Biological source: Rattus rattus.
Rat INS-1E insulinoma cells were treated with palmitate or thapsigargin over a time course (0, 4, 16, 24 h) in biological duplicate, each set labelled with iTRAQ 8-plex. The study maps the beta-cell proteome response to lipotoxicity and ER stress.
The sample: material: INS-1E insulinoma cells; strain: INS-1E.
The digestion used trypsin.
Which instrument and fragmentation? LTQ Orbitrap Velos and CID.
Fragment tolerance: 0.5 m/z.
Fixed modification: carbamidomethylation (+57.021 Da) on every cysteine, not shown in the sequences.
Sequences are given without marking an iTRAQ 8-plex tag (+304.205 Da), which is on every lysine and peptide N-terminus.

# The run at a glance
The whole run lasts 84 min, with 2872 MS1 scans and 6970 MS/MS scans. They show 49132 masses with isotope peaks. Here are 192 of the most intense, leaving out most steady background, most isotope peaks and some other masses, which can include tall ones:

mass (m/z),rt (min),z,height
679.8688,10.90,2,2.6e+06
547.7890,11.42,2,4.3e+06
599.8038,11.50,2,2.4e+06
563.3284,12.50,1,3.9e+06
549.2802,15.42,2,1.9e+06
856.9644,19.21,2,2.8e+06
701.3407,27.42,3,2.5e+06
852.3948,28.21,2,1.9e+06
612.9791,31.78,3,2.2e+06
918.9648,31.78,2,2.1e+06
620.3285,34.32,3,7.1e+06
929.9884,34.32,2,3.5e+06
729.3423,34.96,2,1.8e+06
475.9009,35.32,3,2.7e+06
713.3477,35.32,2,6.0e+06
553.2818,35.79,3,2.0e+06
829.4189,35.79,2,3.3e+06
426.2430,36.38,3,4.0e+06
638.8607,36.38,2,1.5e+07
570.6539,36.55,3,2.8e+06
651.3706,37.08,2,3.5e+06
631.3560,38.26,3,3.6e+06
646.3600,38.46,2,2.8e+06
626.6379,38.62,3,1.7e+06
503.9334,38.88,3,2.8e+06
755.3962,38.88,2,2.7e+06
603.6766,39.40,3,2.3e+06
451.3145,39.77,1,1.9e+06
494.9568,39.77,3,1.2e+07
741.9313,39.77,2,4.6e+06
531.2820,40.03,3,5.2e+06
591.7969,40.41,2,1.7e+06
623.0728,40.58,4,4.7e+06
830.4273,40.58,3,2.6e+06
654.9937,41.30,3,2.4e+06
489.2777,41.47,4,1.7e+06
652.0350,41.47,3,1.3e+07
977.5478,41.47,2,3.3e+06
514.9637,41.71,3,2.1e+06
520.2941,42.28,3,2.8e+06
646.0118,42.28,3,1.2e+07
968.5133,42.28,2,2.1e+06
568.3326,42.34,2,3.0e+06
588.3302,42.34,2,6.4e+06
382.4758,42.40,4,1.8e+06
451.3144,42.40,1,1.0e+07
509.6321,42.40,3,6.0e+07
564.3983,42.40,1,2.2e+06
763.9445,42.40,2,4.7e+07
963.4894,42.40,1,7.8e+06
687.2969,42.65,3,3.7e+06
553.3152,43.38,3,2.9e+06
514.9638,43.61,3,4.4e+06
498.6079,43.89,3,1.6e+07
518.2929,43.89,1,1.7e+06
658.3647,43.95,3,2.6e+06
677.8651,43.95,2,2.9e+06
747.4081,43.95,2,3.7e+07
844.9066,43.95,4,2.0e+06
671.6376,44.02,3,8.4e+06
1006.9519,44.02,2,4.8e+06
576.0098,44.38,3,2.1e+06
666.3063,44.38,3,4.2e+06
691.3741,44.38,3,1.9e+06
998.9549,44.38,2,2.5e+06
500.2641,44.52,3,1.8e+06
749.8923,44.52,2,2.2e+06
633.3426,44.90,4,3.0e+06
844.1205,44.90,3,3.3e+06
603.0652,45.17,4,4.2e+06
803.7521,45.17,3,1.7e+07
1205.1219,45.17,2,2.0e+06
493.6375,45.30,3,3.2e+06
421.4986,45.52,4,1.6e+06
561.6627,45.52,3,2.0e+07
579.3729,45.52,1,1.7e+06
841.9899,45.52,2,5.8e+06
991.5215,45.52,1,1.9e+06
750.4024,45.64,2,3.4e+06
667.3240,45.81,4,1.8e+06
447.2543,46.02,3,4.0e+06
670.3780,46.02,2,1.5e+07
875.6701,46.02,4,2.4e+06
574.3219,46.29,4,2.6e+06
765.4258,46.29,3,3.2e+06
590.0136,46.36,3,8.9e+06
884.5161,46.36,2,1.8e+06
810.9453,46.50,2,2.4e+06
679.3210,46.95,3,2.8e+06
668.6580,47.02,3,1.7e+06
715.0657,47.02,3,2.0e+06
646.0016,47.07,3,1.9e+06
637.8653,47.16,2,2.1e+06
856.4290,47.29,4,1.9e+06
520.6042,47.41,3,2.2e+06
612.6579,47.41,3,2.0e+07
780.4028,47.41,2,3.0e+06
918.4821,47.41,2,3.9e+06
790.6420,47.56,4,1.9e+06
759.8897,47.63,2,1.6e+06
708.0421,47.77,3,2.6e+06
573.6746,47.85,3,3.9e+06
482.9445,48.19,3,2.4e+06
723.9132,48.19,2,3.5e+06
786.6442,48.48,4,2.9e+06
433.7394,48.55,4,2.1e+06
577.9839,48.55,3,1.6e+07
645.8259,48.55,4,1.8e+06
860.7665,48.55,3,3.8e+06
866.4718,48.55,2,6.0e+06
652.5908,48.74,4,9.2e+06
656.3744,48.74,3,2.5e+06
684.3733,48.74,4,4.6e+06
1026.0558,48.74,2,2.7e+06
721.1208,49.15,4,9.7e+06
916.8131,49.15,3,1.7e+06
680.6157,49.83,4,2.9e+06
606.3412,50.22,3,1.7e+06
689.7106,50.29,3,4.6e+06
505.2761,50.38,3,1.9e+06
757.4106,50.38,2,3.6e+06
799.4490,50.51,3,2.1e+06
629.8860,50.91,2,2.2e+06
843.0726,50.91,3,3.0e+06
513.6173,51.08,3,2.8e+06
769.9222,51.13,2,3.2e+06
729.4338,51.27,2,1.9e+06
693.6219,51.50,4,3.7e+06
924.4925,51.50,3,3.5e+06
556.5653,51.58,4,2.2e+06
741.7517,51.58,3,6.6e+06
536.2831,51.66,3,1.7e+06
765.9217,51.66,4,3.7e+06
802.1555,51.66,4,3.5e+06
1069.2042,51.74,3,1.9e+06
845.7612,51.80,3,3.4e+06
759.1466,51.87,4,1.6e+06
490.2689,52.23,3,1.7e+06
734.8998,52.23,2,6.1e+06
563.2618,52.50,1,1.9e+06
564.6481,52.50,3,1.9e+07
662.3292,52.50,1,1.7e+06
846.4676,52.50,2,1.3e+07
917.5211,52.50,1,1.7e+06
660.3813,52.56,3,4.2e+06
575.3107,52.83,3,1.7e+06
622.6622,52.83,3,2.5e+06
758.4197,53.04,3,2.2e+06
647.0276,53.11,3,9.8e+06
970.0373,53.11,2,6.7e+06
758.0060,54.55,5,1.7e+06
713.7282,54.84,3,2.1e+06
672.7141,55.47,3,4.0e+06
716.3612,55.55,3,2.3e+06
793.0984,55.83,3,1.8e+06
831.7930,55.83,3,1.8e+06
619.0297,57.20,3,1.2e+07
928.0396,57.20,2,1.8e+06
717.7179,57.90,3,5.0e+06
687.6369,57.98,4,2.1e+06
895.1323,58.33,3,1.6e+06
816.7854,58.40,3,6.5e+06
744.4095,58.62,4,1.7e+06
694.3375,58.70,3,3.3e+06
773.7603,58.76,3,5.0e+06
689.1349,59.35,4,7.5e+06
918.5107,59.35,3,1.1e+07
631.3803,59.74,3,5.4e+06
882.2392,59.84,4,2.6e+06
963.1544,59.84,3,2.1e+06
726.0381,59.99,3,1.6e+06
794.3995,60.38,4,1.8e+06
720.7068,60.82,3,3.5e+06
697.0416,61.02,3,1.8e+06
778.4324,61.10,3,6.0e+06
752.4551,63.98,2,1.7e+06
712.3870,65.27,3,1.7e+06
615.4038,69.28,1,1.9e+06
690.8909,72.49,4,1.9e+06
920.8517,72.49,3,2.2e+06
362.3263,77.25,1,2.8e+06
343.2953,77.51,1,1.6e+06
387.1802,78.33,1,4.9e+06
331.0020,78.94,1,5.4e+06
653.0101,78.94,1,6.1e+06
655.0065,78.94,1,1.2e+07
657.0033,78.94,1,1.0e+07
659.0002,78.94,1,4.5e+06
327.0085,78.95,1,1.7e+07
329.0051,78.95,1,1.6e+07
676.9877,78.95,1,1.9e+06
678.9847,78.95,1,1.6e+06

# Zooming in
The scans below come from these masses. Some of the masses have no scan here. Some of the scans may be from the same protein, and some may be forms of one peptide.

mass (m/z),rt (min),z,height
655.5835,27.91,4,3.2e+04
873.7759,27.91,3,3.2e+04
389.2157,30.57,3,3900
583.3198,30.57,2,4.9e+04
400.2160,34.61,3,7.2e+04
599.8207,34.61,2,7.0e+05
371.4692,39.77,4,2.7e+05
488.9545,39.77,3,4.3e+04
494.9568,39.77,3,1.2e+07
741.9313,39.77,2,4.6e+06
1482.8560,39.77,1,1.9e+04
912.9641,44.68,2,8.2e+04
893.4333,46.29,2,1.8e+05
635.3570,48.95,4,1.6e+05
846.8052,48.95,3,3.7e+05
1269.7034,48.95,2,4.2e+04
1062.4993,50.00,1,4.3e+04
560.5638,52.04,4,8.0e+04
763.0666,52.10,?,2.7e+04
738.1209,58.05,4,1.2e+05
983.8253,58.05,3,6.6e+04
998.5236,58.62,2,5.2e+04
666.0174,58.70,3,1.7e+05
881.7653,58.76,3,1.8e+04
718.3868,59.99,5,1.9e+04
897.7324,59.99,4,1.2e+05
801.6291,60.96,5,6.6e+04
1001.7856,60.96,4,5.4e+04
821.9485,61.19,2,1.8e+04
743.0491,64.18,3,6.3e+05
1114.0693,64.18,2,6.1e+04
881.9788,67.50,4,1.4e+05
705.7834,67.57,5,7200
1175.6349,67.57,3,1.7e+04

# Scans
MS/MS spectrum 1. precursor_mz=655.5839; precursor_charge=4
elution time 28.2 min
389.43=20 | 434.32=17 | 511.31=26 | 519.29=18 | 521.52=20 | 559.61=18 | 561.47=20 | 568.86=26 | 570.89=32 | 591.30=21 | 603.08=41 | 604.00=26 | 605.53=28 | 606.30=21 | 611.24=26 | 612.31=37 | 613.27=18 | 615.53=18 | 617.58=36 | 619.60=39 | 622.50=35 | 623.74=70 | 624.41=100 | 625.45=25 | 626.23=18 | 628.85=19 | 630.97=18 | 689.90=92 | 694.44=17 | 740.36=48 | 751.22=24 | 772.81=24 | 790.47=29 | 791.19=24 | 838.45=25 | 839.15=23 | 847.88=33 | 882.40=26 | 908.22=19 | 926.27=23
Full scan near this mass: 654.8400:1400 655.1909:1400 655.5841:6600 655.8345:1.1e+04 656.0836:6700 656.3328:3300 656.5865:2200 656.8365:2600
Top hit: ESTESSNTTIEDEDVKAR (prob. 0.99)
Assigned peaks: 389.43 (y4^2+), 434.32 (b1), 521.52 (b2), 568.86 (y7^2+), 612.31 (b9-H2O^2+), 622.50 (b3), 623.74 (y14^3+), 689.90 (y9^2+), 740.36 (y10^2+), 751.22 (b4), 791.19 (y11^2+ or b12-H2O^2+), 838.45 (b5), 847.88 (y12^2+)

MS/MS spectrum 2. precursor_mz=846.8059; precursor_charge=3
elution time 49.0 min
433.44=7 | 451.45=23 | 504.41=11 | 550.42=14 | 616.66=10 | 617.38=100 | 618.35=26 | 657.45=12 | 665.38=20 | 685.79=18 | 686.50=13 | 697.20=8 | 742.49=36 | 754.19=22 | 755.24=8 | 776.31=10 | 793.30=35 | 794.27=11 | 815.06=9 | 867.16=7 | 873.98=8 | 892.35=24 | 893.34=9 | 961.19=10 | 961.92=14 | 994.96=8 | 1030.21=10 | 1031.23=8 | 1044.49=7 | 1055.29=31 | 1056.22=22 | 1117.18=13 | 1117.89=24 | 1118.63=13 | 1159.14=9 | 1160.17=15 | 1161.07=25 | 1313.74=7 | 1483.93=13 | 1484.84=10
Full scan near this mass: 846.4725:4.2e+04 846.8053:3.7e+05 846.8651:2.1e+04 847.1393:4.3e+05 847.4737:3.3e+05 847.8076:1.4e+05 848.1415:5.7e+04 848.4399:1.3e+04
Top hit: QAIPLDQNEGIYVQDVK (prob. 0.99)
Assigned peaks: 451.45 (y1), 504.41 (b2), 550.42 (y2), 617.38 (b3), 618.35 (b3 isotope), 657.45 (b9^2+), 665.38 (y3), 685.79 (b10^2+), 742.49 (b11^2+), 793.30 (y4), 794.27 (y4 isotope), 815.06 (b12-H2O^2+), 892.35 (y5), 893.34 (y5 isotope), 961.92 (y14^2+), 994.96 (b15^2+), 1055.29 (y6), 1056.22 (y6 isotope), 1313.74 (b9), 1483.93 (b11), 1484.84 (b11 isotope)

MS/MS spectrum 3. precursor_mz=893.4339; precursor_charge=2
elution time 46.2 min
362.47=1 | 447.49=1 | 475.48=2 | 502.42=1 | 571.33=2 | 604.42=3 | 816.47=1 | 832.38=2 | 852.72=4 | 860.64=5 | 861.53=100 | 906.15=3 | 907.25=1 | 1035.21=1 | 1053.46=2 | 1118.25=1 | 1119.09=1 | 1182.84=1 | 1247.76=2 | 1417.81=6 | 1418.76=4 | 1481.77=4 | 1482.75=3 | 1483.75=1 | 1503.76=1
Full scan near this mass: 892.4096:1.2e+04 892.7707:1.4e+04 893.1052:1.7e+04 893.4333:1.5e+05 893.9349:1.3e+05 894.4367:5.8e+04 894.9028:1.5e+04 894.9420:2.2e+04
Top hit: GLEM[Oxidation]EGW[Dioxidation]EVVER (prob. 0.40)
Assigned peaks: 502.42 (y4), 604.42 (b3), 832.38 (y6-NH3), 852.72 (a5)

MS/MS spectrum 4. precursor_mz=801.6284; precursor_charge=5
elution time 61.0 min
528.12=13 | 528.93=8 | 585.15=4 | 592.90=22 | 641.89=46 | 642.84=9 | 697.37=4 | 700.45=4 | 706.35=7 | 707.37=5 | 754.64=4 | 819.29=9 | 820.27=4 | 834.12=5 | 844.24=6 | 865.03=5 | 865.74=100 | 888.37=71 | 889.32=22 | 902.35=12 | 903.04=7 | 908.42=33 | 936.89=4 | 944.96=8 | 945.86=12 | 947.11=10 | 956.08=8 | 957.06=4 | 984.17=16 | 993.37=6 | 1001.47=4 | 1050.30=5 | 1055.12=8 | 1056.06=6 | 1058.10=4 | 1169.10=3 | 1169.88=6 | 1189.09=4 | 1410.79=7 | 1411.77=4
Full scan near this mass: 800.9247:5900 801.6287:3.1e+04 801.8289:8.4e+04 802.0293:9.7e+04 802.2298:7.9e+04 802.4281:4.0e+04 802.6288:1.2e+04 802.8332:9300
Top hit: DDCFNVNIQPPVGELLLPVAM[Oxidation]SEKDFK (prob. 0.90)
Assigned peaks: 528.12 (b6^2+), 641.89 (b8^2+), 865.74 (y18^3+), 888.37 (y10^2+), 902.35 (y19-H2O^3+), 908.42 (y19^3+), 944.96 (y11^2+), 945.86 (b14^2+ or y20^3+), 984.17 (y21^3+), 1001.47 (y12^2+), 1055.12 (y23^3+ or b6), 1058.10 (y13^2+)

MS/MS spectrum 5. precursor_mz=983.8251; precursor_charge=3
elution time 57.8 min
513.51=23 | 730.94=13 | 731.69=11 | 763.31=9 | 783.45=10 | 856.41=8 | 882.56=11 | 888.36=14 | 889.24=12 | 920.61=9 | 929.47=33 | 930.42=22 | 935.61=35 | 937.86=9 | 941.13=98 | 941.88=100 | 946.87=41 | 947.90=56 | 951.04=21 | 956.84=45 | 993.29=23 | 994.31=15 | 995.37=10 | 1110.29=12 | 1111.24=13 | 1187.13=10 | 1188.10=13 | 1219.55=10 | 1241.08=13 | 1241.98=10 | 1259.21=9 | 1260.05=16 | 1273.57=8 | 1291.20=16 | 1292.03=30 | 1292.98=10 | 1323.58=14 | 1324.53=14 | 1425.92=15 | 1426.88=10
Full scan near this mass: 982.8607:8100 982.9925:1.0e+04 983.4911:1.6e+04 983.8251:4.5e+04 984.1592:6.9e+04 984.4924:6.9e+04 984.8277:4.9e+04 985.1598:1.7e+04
Top hit: TTYLVLDEADRM[Dioxidation]LDMGFEPQIR (prob. 0.30); or TTYLVLDEADRMLDM[Dioxidation]GFEPQIR (prob. 0.10)
Assigned peaks (top candidate): 513.51 (y4), 763.31 (y12^2+), 783.45 (b4), 882.56 (b5), 920.61 (y15^2+ or b13-H2O^2+), 929.47 (b13^2+), 1219.55 (b18^2+), 1425.92 (b10), 1426.88 (b10 isotope)

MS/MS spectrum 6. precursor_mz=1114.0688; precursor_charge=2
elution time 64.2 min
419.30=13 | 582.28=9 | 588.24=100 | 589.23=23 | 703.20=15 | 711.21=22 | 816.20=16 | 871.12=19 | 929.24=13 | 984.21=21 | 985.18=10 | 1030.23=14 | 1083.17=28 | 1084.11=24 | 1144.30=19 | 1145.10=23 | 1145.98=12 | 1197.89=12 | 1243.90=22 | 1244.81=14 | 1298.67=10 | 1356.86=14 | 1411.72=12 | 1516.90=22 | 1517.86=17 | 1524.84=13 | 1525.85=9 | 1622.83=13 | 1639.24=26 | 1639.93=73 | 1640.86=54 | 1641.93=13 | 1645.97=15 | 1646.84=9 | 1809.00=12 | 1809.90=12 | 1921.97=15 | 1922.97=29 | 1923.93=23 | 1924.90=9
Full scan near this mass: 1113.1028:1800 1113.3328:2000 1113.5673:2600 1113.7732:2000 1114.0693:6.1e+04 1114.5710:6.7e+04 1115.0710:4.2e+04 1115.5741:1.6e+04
Top hit: NYECLVNTLLDGVEQR (prob. 0.99)
Assigned peaks: 419.30 (b1), 582.28 (b2), 588.24 (y5), 589.23 (y5 isotope), 703.20 (y6), 711.21 (b3), 816.20 (y7), 871.12 (b4), 929.24 (y8), 984.21 (b5), 985.18 (b5 isotope), 1030.23 (y9), 1083.17 (b6), 1084.11 (b6 isotope), 1144.30 (y10), 1298.67 (b8), 1356.86 (y12), 1411.72 (b9), 1516.90 (y13), 1517.86 (y13 isotope), 1524.84 (b10), 1525.85 (b10 isotope), 1639.93 (b11), 1640.86 (b11 isotope), 1809.00 (y15), 1809.90 (y15 isotope)

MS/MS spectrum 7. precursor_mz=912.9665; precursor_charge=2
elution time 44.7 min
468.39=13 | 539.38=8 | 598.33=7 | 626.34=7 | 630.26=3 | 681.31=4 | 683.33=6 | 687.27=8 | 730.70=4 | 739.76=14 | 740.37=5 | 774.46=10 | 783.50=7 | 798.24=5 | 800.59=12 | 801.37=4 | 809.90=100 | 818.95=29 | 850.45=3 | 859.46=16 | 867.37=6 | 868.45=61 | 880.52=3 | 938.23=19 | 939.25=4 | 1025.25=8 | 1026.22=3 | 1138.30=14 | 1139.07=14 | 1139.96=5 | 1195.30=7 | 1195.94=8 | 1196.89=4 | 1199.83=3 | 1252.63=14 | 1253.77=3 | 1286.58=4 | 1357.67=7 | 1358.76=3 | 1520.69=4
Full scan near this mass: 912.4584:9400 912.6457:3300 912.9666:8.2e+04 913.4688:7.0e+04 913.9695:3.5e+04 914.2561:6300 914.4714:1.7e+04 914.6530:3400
Top hit: YASGPSASLGGPESAVA (prob. 0.99)
Assigned peaks: 468.39 (b1), 539.38 (b2), 598.33 (a3), 626.34 (b3), 630.26 (y7), 683.33 (b4), 687.27 (y8), 800.59 (y9), 850.45 (b6-NH3), 867.37 (b6), 938.23 (b7), 939.25 (b7 isotope), 1138.30 (b9), 1252.63 (b11), 1253.77 (b11 isotope), 1286.58 (y15), 1357.67 (y16), 1358.76 (y16 isotope)

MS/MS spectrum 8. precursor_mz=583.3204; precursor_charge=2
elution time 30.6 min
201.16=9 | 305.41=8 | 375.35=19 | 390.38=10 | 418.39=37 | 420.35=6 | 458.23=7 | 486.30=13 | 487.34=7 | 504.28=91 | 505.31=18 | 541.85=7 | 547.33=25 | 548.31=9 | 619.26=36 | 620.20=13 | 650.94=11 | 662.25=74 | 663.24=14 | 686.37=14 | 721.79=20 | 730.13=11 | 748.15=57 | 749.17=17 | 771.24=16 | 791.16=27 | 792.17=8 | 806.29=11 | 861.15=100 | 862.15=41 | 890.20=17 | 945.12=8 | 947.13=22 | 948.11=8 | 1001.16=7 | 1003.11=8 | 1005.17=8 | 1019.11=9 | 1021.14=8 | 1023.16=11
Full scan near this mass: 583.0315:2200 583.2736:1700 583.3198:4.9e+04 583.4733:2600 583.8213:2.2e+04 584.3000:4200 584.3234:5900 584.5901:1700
Top hit: IEDEVTR (prob. 0.85)
Assigned peaks: 375.35 (y3), 390.38 (a1), 418.39 (b1), 486.30 (y4-H2O), 504.28 (y4), 505.31 (y4 isotope), 547.33 (b2), 548.31 (b2 isotope), 619.26 (y5), 620.20 (y5 isotope), 662.25 (b3), 663.24 (b3 isotope), 748.15 (y6), 749.17 (y6 isotope), 791.16 (b4), 792.17 (b4 isotope), 890.20 (b5)

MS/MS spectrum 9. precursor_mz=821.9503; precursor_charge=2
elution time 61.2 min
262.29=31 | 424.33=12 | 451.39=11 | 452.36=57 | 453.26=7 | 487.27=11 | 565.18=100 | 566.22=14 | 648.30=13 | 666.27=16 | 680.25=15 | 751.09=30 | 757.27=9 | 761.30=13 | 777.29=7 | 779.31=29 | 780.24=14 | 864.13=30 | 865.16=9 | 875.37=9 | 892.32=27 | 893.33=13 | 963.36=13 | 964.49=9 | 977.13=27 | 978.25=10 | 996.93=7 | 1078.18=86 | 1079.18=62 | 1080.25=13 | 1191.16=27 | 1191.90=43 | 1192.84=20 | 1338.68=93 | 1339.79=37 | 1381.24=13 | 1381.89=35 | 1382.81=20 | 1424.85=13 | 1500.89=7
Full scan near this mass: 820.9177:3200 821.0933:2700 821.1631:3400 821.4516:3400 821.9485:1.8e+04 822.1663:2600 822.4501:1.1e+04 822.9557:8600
Top hit: FITLLADTSDSR (prob. 0.99)
Assigned peaks: 262.29 (y2), 452.36 (b1), 453.26 (b1 isotope), 565.18 (y5 or b2), 648.30 (b3-H2O), 666.27 (b3), 680.25 (y6), 751.09 (y7), 761.30 (b4-H2O), 779.31 (b4), 780.24 (b4 isotope), 864.13 (y8), 865.16 (y8 isotope), 892.32 (b5), 893.33 (b5 isotope), 963.36 (b6), 964.49 (b6 isotope), 977.13 (y9), 978.25 (y9 isotope), 1078.18 (y10), 1079.18 (y10 isotope), 1191.16 (y11)

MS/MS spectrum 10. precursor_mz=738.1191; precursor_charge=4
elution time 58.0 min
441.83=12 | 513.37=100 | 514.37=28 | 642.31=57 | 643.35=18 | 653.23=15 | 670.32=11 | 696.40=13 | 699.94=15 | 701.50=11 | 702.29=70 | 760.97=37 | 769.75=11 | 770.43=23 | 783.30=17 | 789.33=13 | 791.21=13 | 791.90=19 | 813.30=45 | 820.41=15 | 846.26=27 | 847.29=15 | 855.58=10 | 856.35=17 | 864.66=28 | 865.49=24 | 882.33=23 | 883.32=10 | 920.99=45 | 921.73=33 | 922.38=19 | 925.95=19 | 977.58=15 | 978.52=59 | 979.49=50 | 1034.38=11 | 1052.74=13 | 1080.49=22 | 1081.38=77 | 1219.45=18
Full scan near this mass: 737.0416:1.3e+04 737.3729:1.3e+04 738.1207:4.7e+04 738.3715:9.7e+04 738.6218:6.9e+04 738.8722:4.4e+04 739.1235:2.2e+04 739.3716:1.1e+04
Top hit: TTYLVLDEADRM[Oxidation]LDM[Oxidation]GFEPQIR (prob. 0.99)
Assigned peaks: 441.83 (b5^2+), 513.37 (y4), 514.37 (y4 isotope), 642.31 (y5), 643.35 (y5 isotope), 670.32 (b3), 760.97 (y19^3+), 783.30 (b4), 789.33 (y6), 791.90 (b11^2+), 820.41 (y13^2+), 846.26 (y7), 847.29 (y7 isotope), 882.33 (b5), 883.32 (b5 isotope), 921.73 (b13^2+), 977.58 (b6-H2O or y16^2+), 1034.38 (y17^2+), 1052.74 (b15^2+), 1081.38 (b16^2+), 1219.45 (b18^2+)

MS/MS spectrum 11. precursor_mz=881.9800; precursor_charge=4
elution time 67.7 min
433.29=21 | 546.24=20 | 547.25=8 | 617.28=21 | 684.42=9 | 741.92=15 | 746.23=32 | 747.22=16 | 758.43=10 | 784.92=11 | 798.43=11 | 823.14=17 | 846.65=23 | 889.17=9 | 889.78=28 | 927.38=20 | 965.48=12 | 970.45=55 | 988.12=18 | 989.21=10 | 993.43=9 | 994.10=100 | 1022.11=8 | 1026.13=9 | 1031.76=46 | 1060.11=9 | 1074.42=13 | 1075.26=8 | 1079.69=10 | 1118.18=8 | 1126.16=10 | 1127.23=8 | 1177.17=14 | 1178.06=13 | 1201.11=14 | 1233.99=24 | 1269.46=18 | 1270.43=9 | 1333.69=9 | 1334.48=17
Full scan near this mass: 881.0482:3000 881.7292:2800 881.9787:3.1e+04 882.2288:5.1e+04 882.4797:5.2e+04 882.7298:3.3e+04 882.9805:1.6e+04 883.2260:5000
Top hit: SYLTEQVNQDLPKEVLAELEALEER (prob. 0.99)
Assigned peaks: 433.29 (y3), 546.24 (y4), 547.25 (y4 isotope), 617.28 (y5), 746.23 (y6), 747.22 (y6 isotope), 965.48 (y14^2+), 970.45 (y8-H2O or b20^3+), 1022.11 (y15^2+), 1079.69 (y16^2+), 1177.17 (b15^2+), 1201.11 (y18^2+), 1233.99 (b16^2+), 1269.46 (b17^2+), 1333.69 (b18^2+)

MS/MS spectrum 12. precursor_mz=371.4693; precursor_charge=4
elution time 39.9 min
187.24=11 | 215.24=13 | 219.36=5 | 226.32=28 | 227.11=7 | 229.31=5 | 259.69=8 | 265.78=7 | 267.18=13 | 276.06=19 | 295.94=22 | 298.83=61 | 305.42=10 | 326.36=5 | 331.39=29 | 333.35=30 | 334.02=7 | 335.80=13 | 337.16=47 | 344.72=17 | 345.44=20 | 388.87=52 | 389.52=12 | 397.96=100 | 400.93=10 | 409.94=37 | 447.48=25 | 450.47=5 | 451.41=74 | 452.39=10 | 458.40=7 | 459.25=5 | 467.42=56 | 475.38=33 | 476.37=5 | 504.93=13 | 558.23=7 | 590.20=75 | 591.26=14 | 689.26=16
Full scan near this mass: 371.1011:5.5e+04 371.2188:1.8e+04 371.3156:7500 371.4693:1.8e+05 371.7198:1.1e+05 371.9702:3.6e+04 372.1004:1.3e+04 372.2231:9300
Top hit: GLDVEDVK (prob. 0.99)
Assigned peaks: 226.32 (y1^2+), 333.35 (y3^2+), 345.44 (b4^2+), 397.96 (y4^2+), 400.93 (b5-H2O^2+), 409.94 (b5^2+), 447.48 (y5^2+), 451.41 (y1), 452.39 (y1 isotope), 467.42 (b6^2+), 475.38 (b2), 476.37 (b2 isotope), 504.93 (y6^2+), 590.20 (b3), 591.26 (b3 isotope), 689.26 (b4)

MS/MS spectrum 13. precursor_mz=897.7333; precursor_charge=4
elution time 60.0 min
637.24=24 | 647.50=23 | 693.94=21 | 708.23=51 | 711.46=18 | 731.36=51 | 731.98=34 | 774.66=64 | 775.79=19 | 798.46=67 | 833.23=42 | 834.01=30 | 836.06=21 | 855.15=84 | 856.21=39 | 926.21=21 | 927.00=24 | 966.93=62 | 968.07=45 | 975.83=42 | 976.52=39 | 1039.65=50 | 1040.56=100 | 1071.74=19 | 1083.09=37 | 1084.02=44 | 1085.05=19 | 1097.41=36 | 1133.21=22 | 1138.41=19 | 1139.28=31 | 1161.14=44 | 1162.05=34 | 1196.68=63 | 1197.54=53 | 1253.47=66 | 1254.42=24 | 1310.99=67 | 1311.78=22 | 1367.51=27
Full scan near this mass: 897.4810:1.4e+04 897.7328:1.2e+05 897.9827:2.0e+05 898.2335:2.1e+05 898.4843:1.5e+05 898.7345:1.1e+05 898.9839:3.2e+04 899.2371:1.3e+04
Top hit: LTSAIAKQEDVSVQLEALDIM[Oxidation]ADM[Oxidation]LSR (prob. 0.99)
Assigned peaks: 637.24 (y5), 647.50 (b7^2+), 708.23 (y6), 711.46 (b8^2+), 855.15 (y7), 856.21 (y7 isotope), 926.21 (b12^2+), 975.83 (b13^2+), 1040.56 (b14^2+), 1083.09 (y9), 1084.02 (y19^2+), 1161.14 (b16^2+), 1196.68 (b17^2+), 1253.47 (b18^2+), 1310.99 (b19^2+), 1367.51 (b20^2+)

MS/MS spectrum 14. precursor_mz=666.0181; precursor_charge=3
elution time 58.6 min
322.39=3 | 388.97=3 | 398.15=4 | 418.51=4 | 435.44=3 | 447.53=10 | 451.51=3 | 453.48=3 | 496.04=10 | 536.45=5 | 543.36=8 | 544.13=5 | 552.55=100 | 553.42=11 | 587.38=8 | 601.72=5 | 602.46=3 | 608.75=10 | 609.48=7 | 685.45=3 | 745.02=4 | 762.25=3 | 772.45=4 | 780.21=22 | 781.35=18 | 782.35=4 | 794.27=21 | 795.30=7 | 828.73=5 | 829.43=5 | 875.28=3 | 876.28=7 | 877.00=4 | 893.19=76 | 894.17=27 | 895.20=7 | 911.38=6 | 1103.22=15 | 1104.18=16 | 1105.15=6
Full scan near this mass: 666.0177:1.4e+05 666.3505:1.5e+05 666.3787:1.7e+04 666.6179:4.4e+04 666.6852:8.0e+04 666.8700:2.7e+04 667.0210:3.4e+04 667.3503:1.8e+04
Top hit: LCSEVPILEDTLM[Oxidation]R (prob. 0.99)
Assigned peaks: 447.53 (y7^2+ or b5^2+), 552.55 (y9^2+ or b7^2+), 601.72 (y10^2+), 608.75 (b8^2+), 762.25 (y6-H2O), 780.21 (y6), 794.27 (b4), 795.30 (b4 isotope), 828.73 (b12-H2O^2+), 893.19 (y7 or b5), 911.38 (b13^2+), 1103.22 (y9 or b7)

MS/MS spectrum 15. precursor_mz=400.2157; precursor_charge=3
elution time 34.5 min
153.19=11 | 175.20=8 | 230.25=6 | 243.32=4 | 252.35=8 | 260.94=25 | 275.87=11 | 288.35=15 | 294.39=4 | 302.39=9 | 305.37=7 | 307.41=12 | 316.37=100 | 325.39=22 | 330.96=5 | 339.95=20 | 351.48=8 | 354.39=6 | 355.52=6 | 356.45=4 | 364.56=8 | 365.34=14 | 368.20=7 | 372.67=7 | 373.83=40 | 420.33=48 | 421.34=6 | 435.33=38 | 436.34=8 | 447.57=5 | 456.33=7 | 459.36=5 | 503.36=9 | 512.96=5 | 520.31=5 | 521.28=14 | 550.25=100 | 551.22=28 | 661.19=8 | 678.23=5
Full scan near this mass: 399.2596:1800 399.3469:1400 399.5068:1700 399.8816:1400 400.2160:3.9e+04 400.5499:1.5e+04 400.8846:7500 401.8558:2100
Top hit: DTQDFIR (prob. 0.99)
Assigned peaks: 175.20 (y1), 275.87 (y4^2+), 288.35 (y2), 325.39 (b3^2+), 339.95 (y5^2+), 373.83 (b4-H2O^2+), 420.33 (b1), 421.34 (b1 isotope), 435.33 (y3), 436.34 (y3 isotope), 456.33 (b5^2+), 503.36 (b2-H2O), 512.96 (b6^2+), 521.28 (b2), 550.25 (y4), 551.22 (y4 isotope)

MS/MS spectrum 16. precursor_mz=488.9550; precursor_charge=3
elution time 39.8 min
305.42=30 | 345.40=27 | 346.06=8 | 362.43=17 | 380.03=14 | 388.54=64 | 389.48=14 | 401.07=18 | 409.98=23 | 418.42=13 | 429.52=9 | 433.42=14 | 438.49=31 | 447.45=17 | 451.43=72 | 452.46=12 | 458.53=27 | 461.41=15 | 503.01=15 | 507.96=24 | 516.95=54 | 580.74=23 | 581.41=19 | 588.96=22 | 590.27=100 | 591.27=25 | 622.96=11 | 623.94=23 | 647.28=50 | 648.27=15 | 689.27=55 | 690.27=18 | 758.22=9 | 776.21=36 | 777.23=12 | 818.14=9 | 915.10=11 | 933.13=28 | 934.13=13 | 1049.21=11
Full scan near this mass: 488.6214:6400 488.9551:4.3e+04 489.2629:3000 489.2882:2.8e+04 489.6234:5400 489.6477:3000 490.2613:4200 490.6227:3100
Against scan 12, this peptide measures about 18.00 Da lighter. Recurring here: that scan's b3, b4, b4^2+, b5^2+ and y1. Shifted by that mass, divided by the ion's charge: scan 12's b6^2+ to 458.53, y4^2+ to 388.54, y5^2+ to 438.49.
Top hit: GLDVED[Dehydrated]VK (prob. 0.85)
Assigned peaks: 345.40 (b4^2+), 388.54 (y4^2+), 409.98 (b5^2+), 438.49 (y5^2+), 451.43 (y1), 452.46 (y1 isotope), 458.53 (b6^2+), 507.96 (b7^2+), 590.27 (b3), 591.27 (b3 isotope), 647.28 (y3), 648.27 (y3 isotope), 689.27 (b4), 690.27 (b4 isotope), 776.21 (y4), 777.23 (y4 isotope)

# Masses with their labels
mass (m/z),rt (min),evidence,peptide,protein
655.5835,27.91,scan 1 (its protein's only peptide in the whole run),ESTESSNTTIEDEDVKAR,Camk2d (rests on one peptide)
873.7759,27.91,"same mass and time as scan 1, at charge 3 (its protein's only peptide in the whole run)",ESTESSNTTIEDEDVKAR,Camk2d (rests on one peptide)
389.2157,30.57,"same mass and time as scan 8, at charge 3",IEDEVTR,Dst
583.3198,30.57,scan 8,IEDEVTR,Dst
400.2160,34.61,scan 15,DTQDFIR,Dst
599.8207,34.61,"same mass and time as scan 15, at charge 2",DTQDFIR,Dst
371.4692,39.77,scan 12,GLDVEDVK,Ddx5
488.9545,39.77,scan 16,GLDVED[Dehydrated]VK,Ddx5
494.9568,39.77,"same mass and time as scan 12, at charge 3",GLDVEDVK,Ddx5
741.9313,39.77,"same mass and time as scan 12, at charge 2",GLDVEDVK,Ddx5
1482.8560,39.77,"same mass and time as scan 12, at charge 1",GLDVEDVK,Ddx5
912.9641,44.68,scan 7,YASGPSASLGGPESAVA,Plec
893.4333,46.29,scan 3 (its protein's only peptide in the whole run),GLEM[Oxidation]EGW[Dioxidation]EVVER (only a guess),"Dnajc11, if the peptide is right (rests on one peptide)"
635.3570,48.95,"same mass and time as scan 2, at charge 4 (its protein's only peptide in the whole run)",QAIPLDQNEGIYVQDVK,Mvp (rests on one peptide)
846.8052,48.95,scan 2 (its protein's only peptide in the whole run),QAIPLDQNEGIYVQDVK,Mvp (rests on one peptide)
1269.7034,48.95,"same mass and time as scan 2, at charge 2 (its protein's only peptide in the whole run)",QAIPLDQNEGIYVQDVK,Mvp (rests on one peptide)
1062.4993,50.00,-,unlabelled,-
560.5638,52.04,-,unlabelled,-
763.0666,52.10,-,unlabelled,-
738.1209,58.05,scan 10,TTYLVLDEADRM[Oxidation]LDM[Oxidation]GFEPQIR,Ddx5
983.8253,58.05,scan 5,TTYLVLDEADRM[Dioxidation]LDMGFEPQIR (only a guess),"Ddx5, if the peptide is right"
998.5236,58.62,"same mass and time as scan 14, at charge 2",LCSEVPILEDTLM[Oxidation]R,Ints1
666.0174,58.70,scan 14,LCSEVPILEDTLM[Oxidation]R,Ints1
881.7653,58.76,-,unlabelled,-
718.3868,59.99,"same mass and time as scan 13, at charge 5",LTSAIAKQEDVSVQLEALDIM[Oxidation]ADM[Oxidation]LSR,Cand1
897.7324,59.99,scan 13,LTSAIAKQEDVSVQLEALDIM[Oxidation]ADM[Oxidation]LSR,Cand1
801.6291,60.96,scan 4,DDCFNVNIQPPVGELLLPVAM[Oxidation]SEKDFK,Ap3b1
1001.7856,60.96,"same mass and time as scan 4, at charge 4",DDCFNVNIQPPVGELLLPVAM[Oxidation]SEKDFK,Ap3b1
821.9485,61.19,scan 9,FITLLADTSDSR,Ints1
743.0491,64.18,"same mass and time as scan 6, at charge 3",NYECLVNTLLDGVEQR,Psme4
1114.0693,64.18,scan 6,NYECLVNTLLDGVEQR,Psme4
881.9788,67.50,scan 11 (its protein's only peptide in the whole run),SYLTEQVNQDLPKEVLAELEALEER,Pck2 (rests on one peptide)
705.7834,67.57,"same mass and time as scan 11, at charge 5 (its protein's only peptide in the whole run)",SYLTEQVNQDLPKEVLAELEALEER,Pck2 (rests on one peptide)
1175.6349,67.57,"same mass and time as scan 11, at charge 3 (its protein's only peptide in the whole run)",SYLTEQVNQDLPKEVLAELEALEER,Pck2 (rests on one peptide)

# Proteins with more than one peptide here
- Scans 8 and 15: 2 peptides of Dystonin (Dst, A0A8I5ZQD4, Rattus norvegicus). These scans cover residues 6269-6275 and 7371-7377 of its 7701 residues.
- Scans 9 and 14: 2 peptides of Integrator complex subunit 1 (Ints1, F1M8D7, Rattus norvegicus). These scans cover residues 671-684 and 1873-1884 of its 2221 residues.
- Scans 10, 12 and 16: 2 peptides of Probable ATP-dependent RNA helicase DDX5 (Ddx5, A0A8I6G4Y3, Rattus norvegicus). These scans cover residues 244-265 and 406-413 of its 617 residues. Scan 5 may belong here too.